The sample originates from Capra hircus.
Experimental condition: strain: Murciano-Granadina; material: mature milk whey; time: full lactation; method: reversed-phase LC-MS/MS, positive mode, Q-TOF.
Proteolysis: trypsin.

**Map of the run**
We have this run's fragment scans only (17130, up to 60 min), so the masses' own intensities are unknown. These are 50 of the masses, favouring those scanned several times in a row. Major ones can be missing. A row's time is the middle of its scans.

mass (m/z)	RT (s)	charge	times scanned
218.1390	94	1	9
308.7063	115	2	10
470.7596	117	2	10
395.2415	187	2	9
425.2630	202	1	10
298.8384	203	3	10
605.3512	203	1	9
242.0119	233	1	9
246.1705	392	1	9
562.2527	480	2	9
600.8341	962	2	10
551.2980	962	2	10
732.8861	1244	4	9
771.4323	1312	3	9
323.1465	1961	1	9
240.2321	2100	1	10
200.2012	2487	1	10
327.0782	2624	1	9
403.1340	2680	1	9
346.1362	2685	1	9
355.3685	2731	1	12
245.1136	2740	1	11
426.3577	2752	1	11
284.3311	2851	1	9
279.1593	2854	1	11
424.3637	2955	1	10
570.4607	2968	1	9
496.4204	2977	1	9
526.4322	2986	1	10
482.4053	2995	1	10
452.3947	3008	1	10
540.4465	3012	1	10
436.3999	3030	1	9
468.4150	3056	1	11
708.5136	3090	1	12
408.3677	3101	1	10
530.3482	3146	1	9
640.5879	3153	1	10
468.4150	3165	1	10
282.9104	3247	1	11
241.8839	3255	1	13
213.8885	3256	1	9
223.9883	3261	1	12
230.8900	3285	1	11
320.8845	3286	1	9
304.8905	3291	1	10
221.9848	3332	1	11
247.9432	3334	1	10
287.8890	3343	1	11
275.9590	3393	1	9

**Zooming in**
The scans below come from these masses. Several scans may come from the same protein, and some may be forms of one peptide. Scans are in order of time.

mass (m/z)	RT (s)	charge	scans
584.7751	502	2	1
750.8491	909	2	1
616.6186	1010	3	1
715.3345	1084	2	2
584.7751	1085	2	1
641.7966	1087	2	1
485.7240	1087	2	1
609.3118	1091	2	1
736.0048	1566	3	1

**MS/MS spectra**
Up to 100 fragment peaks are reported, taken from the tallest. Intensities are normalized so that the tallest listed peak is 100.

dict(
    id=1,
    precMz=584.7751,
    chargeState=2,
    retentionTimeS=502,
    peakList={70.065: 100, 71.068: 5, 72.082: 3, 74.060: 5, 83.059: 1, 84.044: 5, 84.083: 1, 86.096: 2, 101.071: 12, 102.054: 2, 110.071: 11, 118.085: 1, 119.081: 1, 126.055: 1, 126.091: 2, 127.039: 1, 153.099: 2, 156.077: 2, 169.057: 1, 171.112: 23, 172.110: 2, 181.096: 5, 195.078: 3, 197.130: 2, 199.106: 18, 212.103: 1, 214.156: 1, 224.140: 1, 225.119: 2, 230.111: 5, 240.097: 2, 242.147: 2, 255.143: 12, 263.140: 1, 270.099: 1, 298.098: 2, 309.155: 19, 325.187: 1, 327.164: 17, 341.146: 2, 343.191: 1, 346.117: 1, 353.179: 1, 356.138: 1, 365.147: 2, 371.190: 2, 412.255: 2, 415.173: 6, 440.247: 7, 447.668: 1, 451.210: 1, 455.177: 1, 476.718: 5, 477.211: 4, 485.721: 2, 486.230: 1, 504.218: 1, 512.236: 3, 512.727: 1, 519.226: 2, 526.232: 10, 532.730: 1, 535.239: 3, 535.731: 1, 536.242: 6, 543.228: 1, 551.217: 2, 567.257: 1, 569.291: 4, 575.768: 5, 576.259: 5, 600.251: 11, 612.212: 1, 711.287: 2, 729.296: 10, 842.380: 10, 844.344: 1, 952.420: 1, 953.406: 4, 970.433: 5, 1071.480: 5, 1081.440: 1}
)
Annotation:
mz,ion
118.085,y1
255.143,y2
415.173,y3
543.228,y4
600.251,y5
729.296,y6
365.147,y6 2+
842.380,y7
970.433,y8
485.721,y8 2+
1071.480,y9
536.242,y9 2+
199.106,b2
327.164,b3
440.247,b4
569.291,b5
526.232,b9 2+
711.287,y6-H2O
952.420,y8-H2O
953.406,y8-NH3
476.718,y8-H2O 2+
477.211,y8-NH3 2+
181.096,b2-H2O
309.155,b3-H2O
171.112,a2
412.255,a4
575.768,precursor-H2O 2+
576.259,precursor-NH3 2+
212.103,int TQ-H2O
230.111,int TQ
242.147,int QL
346.117,int GQC(+57.02)
353.179,int QLE-H2O
371.190,int QLE
70.065,imm. P
72.082,imm. V
74.060,imm. T
84.044,imm. E-H2O
86.096,imm. L/I
101.071,imm. Q
102.054,imm. E
110.071,imm. H
71.068,imm. P iso1
Best candidate: PTQLEGQC(+57.02)HV
Estimated confidence: 0.99
Close rivals: none
Protein: Beta-lactoglobulin (LGB, P02756)

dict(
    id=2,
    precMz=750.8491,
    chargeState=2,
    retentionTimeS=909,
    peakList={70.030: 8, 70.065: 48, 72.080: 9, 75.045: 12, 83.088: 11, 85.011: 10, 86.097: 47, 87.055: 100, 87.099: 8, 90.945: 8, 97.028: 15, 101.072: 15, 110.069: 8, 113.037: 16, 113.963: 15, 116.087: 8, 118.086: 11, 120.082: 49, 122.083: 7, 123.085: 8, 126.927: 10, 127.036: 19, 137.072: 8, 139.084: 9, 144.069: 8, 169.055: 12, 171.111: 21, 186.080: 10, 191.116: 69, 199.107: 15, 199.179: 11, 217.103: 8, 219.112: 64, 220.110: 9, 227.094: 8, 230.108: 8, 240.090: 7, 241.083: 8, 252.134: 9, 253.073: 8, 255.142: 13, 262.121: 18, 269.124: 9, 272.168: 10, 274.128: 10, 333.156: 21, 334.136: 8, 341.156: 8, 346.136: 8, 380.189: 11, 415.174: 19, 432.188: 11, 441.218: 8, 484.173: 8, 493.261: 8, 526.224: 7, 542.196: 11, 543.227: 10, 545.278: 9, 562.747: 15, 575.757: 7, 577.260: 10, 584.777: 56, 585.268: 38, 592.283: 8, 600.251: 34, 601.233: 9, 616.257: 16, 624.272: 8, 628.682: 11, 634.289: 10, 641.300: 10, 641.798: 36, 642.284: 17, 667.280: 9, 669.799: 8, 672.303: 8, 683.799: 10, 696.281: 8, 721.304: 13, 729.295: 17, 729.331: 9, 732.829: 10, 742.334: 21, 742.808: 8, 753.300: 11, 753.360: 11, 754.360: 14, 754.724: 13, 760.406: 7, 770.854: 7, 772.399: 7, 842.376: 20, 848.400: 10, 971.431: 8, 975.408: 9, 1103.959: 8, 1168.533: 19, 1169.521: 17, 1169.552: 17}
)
Relative to scan 1, the neutral mass is about 332.15 Da heavier. Shared peaks include scan 1's y1, y2, y3, y4, y5, y6 and y7. Shifted by that mass: scan 1's b4 to 772.399 (b7 here).
Annotation:
mz,ion
118.086,y1
255.142,y2
415.174,y3
543.227,y4
600.251,y5
729.295,y6
842.376,y7
1168.533,y10
584.777,y10 2+
641.798,y11 2+
219.112,b2
333.156,b3
772.399,b7
641.300,b6-H2O
642.284,b6-NH3
683.799,b12-NH3 2+
191.116,a2
742.334,precursor-NH3 2+
171.111,int PT-CO
199.107,int PT
70.065,imm. P
72.080,imm. V
86.097,imm. L/I
87.055,imm. N
110.069,imm. H
120.082,imm. F
87.099,imm. L/I iso1
Best candidate: AFNPTQLEGQC(+57.02)HV
Estimated confidence: 0.99
Close rivals: none
Protein: Beta-lactoglobulin (LGB, P02756)

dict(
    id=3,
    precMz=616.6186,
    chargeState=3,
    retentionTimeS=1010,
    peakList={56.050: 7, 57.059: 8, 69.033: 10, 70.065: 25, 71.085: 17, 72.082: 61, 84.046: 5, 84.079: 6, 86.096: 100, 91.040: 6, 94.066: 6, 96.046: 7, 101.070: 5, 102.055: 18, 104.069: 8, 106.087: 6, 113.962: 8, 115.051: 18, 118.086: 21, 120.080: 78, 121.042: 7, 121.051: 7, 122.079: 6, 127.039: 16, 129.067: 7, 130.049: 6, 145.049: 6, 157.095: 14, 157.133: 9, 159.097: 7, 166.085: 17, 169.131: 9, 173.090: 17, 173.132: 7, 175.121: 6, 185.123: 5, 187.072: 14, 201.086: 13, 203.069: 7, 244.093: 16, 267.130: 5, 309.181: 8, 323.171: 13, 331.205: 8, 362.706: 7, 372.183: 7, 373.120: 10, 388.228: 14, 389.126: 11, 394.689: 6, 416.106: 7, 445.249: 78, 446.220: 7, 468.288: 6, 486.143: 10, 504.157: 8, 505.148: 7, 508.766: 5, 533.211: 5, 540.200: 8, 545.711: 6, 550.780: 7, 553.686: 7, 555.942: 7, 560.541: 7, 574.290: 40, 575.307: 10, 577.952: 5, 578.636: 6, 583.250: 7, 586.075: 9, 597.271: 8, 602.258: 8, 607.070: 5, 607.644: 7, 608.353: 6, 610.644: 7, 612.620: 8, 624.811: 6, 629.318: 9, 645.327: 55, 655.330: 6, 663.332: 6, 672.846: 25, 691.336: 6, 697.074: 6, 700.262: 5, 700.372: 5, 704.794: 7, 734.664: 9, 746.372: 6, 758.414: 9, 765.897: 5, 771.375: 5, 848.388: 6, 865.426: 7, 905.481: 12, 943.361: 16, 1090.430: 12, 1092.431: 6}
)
Annotation:
mz,ion
175.121,y1
331.205,y3
388.228,y4
445.249,y5
574.290,y6
645.327,y7
323.171,y7 2+
758.414,y8
905.481,y9
672.846,y14 2+
187.072,b2
389.126,b4
504.157,b5
943.361,b10
1090.430,b11
508.766,y10-H2O 2+
486.143,b5-H2O
115.051,int GG
157.095,int VG
173.090,int AE-CO
201.086,int AE
244.093,int GGE
70.065,imm. P
72.082,imm. V
86.096,imm. L/I
102.055,imm. E
120.080,imm. F
Best candidate: ADDSDPVGGEFLAEGGGVR
Estimated confidence: 0.99
Close rivals: none
Protein: Fibrinogen alpha chain (A0A8C2RG60)

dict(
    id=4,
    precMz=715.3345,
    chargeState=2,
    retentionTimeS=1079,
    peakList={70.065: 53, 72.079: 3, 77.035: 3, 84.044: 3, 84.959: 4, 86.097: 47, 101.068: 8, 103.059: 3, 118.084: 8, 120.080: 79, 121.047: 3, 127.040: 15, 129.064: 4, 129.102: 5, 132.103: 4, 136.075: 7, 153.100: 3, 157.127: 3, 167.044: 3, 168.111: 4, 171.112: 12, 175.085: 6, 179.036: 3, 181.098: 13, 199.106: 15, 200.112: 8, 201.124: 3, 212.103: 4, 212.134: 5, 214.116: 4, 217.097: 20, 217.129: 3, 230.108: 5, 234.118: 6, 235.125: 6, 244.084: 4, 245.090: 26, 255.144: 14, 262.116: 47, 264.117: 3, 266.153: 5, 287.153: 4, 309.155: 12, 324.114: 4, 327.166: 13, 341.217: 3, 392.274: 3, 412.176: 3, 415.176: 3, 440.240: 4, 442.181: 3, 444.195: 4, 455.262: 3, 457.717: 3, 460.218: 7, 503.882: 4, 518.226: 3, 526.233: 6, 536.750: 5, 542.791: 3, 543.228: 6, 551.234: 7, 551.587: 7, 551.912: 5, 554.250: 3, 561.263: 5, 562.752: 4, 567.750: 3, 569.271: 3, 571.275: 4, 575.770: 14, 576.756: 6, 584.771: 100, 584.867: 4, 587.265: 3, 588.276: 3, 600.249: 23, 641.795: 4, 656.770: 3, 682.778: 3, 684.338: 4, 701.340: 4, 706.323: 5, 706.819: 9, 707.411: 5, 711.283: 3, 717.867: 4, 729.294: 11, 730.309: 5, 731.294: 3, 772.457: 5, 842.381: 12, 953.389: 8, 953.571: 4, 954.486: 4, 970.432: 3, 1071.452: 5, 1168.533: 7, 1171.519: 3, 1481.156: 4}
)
Compared with scan 2, the neutral mass is about 71.03 Da lighter. Recurring here: that scan's y3, y4, y5, y6, y7, y10, y10 2+ and y11 2+.
Annotation:
mz,ion
118.084,y1
255.144,y2
415.176,y3
543.228,y4
600.249,y5
729.294,y6
842.381,y7
970.432,y8
1168.533,y10
584.771,y10 2+
641.795,y11 2+
262.116,b2
460.218,b4
588.276,b5
711.283,y6-H2O
575.770,y10-H2O 2+
245.090,b2-NH3
684.338,b6-NH3
234.118,a2
706.323,precursor-H2O 2+
706.819,precursor-NH3 2+
171.112,int PT-CO
181.098,int PT-H2O
199.106,int PT
212.103,int NP
309.155,int PTQ-H2O
327.166,int PTQ
70.065,imm. P
72.079,imm. V
84.044,imm. E-H2O
86.097,imm. L/I
120.080,imm. F
Best candidate: FNPTQLEGQC(+57.02)HV
Estimated confidence: 0.99
Close rivals: none
Protein: Beta-lactoglobulin (LGB, P02756)

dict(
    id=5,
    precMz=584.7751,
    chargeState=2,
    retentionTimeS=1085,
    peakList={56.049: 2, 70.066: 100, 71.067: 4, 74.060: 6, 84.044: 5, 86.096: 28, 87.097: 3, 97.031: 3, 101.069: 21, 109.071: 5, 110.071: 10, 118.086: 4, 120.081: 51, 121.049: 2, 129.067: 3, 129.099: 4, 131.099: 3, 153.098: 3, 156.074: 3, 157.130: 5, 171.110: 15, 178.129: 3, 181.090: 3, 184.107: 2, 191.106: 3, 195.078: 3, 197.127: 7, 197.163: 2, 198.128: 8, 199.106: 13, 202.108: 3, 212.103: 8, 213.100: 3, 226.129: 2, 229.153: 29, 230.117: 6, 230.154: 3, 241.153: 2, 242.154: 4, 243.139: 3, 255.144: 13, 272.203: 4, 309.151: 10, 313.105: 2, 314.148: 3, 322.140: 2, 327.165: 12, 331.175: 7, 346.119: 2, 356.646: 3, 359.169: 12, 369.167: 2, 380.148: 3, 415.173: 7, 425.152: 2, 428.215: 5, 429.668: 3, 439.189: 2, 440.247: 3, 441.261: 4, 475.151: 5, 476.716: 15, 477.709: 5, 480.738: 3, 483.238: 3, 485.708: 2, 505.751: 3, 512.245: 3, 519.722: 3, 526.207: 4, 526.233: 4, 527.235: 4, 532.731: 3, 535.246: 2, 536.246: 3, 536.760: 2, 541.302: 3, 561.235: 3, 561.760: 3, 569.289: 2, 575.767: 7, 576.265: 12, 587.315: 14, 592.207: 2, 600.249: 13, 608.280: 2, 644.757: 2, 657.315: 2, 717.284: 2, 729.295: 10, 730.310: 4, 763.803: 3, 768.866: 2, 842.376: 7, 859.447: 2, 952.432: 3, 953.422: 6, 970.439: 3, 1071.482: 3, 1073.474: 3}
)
The same precursor as scan 1, but 10 min later. Recurring here: that scan's y2, y3, y5, y6, y7, y8, y9 and y9 2+.
Annotation:
mz,ion
118.086,y1
255.144,y2
415.173,y3
600.249,y5
729.295,y6
842.376,y7
970.439,y8
1071.482,y9
536.246,y9 2+
199.106,b2
327.165,b3
440.247,b4
569.289,b5
526.233,b9 2+
526.207,y4-NH3
952.432,y8-H2O
953.422,y8-NH3
476.716,y8-H2O 2+
527.235,y9-H2O 2+
309.151,b3-H2O
171.110,a2
575.767,precursor-H2O 2+
576.265,precursor-NH3 2+
428.215,int QLEG
70.066,imm. P
74.060,imm. T
84.044,imm. E-H2O
86.096,imm. L/I
101.069,imm. Q
110.071,imm. H
71.067,imm. P iso1
Best candidate: PTQLEGQC(+57.02)HV
Estimated confidence: 0.99
Close rivals: none
Protein: Beta-lactoglobulin (LGB, P02756)

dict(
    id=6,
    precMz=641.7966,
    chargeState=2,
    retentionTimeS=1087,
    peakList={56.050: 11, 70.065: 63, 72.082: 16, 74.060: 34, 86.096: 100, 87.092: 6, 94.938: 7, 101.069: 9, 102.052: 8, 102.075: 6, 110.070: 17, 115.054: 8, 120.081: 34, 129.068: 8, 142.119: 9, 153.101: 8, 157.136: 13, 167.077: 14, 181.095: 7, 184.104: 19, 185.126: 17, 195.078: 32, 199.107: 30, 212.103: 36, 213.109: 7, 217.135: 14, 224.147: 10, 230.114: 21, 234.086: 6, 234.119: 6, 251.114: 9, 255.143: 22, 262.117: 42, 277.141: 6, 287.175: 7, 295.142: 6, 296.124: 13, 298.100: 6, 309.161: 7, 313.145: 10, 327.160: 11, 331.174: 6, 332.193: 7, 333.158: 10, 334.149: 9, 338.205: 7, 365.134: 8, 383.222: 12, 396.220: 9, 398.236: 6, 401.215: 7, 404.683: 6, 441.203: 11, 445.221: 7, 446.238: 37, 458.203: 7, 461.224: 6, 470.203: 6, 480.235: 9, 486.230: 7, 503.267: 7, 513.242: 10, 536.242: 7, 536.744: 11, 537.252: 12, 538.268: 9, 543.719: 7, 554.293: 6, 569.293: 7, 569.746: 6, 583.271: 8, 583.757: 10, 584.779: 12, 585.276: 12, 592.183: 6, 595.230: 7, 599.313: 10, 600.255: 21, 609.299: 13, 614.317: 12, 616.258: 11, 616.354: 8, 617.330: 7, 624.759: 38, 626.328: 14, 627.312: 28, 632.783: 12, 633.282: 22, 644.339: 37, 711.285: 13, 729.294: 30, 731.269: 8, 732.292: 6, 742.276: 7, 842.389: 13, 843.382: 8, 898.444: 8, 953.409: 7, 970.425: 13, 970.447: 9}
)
Against scan 1, this peptide measures about 114.04 Da heavier. Recurring here: scan 1's y2, y5, y6, y7, y8 and y9 2+. Shifted by that mass: scan 1's b2 to 313.145 (b3 here), b3 to 441.203 (b4 here), b4 to 554.293 (b5 here).
Annotation:
mz,ion
255.143,y2
600.255,y5
729.294,y6
842.389,y7
970.447,y8
536.242,y9 2+
584.779,y10 2+
212.103,b2
313.145,b3
441.203,b4
554.293,b5
711.285,y6-H2O
953.409,y8-NH3
195.078,b2-NH3
295.142,b3-H2O
296.124,b3-NH3
632.783,precursor-H2O 2+
633.282,precursor-NH3 2+
569.293,int PTQLE
70.065,imm. P
72.082,imm. V
74.060,imm. T
86.096,imm. L/I
101.069,imm. Q
110.070,imm. H
585.276,y10 2+ iso1
Best candidate: NPTQLEGQC(+57.02)HV
Estimated confidence: 0.99
Close rivals: none
Protein: Beta-lactoglobulin (LGB, P02756)

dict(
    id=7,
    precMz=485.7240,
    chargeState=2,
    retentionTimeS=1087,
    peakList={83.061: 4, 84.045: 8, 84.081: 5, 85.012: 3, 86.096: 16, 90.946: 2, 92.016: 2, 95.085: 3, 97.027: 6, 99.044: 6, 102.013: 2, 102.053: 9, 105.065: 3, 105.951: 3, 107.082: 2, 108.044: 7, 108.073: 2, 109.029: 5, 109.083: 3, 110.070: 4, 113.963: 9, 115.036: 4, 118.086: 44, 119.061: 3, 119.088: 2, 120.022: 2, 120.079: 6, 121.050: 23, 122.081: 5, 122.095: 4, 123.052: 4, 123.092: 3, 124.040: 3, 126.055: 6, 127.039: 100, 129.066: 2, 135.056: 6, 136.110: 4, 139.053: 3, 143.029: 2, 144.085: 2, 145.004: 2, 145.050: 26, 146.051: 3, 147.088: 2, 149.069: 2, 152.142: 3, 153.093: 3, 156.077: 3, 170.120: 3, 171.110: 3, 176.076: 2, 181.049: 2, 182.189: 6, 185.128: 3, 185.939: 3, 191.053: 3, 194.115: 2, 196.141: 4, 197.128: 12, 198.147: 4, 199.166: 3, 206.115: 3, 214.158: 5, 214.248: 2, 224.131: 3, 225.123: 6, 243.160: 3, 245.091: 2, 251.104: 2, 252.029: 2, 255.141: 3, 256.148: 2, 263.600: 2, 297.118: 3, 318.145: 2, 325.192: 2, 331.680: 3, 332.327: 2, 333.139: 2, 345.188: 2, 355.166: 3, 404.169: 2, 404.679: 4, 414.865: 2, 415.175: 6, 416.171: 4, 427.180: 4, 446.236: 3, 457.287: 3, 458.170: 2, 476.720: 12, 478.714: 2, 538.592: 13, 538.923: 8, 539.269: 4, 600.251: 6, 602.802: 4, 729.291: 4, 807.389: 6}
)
Compared with scan 1, the neutral mass is about 198.10 Da lighter. The peaks in common include that scan's y1, y2, y3, y5 and y6. Moved by the same mass, divided by the ion's charge: that scan's b9 2+ to 427.180 (b7 2+ here).
Annotation:
mz,ion
118.086,y1
255.141,y2
415.175,y3
600.251,y5
729.291,y6
427.180,b7 2+
225.123,b2-NH3
214.158,a2
476.720,precursor-H2O 2+
84.045,imm. E-H2O
86.096,imm. L/I
102.053,imm. E
110.070,imm. H
119.088,y1 iso1
Best candidate: QLEGQC(+57.02)HV
Estimated confidence: 0.95
Close rivals: none
Protein: Beta-lactoglobulin (LGB, P02756)

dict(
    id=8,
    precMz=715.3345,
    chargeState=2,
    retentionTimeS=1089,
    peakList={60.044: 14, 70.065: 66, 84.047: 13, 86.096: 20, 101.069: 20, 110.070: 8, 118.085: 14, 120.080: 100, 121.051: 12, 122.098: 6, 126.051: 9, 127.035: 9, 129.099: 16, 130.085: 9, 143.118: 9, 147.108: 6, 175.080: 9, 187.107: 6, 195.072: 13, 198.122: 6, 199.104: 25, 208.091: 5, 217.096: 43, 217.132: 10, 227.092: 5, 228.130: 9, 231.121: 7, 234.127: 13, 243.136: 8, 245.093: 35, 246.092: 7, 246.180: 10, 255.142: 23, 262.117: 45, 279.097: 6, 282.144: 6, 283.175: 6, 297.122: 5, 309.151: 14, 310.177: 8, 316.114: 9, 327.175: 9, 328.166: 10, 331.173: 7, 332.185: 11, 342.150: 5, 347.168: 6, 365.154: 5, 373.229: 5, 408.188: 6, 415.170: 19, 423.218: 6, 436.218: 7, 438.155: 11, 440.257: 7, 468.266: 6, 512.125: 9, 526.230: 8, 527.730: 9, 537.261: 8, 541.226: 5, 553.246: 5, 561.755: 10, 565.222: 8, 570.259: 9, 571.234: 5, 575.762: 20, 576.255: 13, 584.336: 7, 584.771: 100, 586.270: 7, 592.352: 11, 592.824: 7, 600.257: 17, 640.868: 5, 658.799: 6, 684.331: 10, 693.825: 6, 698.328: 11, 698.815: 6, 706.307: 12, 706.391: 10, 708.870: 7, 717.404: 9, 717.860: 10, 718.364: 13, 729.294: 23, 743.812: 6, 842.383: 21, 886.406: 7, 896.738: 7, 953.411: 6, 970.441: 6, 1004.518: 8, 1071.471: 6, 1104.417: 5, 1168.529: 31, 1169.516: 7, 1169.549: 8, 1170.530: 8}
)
Same precursor as scan 4 and at about the same time. Recurring here: scan 4's y2, y3, y5, y6, y7, y8, y10 and y10 2+.
Annotation:
mz,ion
118.085,y1
255.142,y2
415.170,y3
600.257,y5
729.294,y6
365.154,y6 2+
842.383,y7
970.441,y8
1071.471,y9
1168.529,y10
584.771,y10 2+
262.117,b2
953.411,y8-NH3
527.730,y9-NH3 2+
575.762,y10-H2O 2+
576.255,y10-NH3 2+
245.093,b2-NH3
342.150,b3-NH3
570.259,b5-H2O
684.331,b6-NH3
234.127,a2
331.173,a3
706.307,precursor-H2O 2+
70.065,imm. P
86.096,imm. L/I
101.069,imm. Q
110.070,imm. H
120.080,imm. F
Best candidate: FNPTQLEGQC(+57.02)HV
Estimated confidence: 0.99
Close rivals: none
Protein: Beta-lactoglobulin (LGB, P02756)

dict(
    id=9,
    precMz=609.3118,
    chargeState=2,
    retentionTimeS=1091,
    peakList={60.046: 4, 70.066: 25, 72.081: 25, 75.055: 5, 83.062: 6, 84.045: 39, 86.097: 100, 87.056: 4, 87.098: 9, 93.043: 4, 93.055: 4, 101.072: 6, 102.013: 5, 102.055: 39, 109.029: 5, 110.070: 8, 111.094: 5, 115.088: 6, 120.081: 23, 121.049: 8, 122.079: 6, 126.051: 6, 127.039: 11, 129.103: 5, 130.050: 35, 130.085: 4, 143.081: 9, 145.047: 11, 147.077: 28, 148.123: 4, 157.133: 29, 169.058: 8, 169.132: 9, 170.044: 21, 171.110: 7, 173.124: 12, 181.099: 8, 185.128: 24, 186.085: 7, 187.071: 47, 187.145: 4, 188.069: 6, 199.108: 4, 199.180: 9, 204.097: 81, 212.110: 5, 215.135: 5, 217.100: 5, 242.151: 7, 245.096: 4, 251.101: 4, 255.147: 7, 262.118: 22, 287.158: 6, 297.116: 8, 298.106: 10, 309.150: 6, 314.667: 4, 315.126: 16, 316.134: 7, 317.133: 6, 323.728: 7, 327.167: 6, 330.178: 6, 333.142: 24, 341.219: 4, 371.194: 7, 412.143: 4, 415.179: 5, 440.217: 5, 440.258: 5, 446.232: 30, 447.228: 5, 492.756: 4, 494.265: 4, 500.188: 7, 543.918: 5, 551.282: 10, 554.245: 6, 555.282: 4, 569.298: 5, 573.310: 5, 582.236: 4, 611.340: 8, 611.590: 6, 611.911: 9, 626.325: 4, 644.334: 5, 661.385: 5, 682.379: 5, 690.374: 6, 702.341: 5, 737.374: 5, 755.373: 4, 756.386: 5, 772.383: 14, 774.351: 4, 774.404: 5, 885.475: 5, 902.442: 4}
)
Annotation:
mz,ion
147.077,y1
204.097,y2
333.142,y3
772.383,y7
185.128,b2
446.232,b4
644.334,b6
885.475,b8
130.050,y1-NH3
187.071,y2-NH3
315.126,y3-H2O
626.325,b6-H2O
755.373,b7-NH3
157.133,a2
181.099,int PT-H2O
199.108,int PT
242.151,int QL
262.118,int FN
327.167,int PTQ
371.194,int QLE
70.066,imm. P
84.045,imm. E-H2O
86.097,imm. L/I
87.056,imm. N
101.072,imm. Q
102.055,imm. E
120.081,imm. F
Best candidate: LAFNPTQLEGQ
Estimated confidence: 0.99
Close rivals: none
Protein: Beta-lactoglobulin (LGB, P02756)

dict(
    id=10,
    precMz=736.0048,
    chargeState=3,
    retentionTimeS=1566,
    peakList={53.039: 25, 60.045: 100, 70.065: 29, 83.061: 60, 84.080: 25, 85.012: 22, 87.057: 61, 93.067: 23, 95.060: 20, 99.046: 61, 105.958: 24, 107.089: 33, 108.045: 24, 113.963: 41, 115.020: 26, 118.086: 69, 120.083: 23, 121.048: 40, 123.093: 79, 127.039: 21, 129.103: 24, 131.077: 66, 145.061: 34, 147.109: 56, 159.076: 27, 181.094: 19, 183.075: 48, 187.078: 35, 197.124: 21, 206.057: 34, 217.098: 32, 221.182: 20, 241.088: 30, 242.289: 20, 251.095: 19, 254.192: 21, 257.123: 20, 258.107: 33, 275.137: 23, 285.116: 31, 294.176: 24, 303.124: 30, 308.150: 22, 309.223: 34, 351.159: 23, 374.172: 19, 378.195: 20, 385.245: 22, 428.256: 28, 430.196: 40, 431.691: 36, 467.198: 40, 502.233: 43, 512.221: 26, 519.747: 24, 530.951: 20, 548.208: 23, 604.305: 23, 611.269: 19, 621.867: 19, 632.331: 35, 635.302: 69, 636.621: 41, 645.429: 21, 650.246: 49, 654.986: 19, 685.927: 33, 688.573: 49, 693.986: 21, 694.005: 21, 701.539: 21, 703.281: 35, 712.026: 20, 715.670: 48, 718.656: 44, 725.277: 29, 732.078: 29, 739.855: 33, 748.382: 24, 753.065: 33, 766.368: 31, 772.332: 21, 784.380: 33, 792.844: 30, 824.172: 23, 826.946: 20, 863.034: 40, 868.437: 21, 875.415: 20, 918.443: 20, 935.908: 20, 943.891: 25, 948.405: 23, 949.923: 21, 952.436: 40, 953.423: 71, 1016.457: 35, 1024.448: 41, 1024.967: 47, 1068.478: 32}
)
Annotation:
mz,ion
147.109,y1
294.176,y2
784.380,y6
952.436,y15 2+
1024.448,y17 2+
159.076,b2
303.124,b4
766.368,y6-H2O
285.116,b4-H2O
703.281,b13-NH3 2+
948.405,b17-NH3 2+
70.065,imm. P
84.080,imm. K-NH3
120.083,imm. F
Best candidate: ASGSPFEHSFNFNFDDLFK
Estimated confidence: 0.60
Close rivals: none
Protein: DnaJ homolog subfamily B member 9 (DNAJB9, A0A452FB52), if the peptide is right

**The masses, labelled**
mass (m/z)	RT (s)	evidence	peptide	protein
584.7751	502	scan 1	PTQLEGQC(+57.02)HV	LGB
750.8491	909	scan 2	AFNPTQLEGQC(+57.02)HV	LGB
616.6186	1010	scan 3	ADDSDPVGGEFLAEGGGVR	Fibrinogen alpha chain (A0A8C2RG60)
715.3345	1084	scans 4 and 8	FNPTQLEGQC(+57.02)HV	LGB
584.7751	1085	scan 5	PTQLEGQC(+57.02)HV	LGB
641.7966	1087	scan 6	NPTQLEGQC(+57.02)HV	LGB
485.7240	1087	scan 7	QLEGQC(+57.02)HV	LGB
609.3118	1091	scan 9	LAFNPTQLEGQ	LGB
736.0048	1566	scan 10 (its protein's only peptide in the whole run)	ASGSPFEHSFNFNFDDLFK (uncertain)	DNAJB9, if the peptide is right (rests on one peptide)

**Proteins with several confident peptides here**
- Scans 1, 2, 4, 5, 6, 7, 8 and 9: 6 peptides of Beta-lactoglobulin (LGB, P02756). These scans cover residues 167-180 of its 180 residues.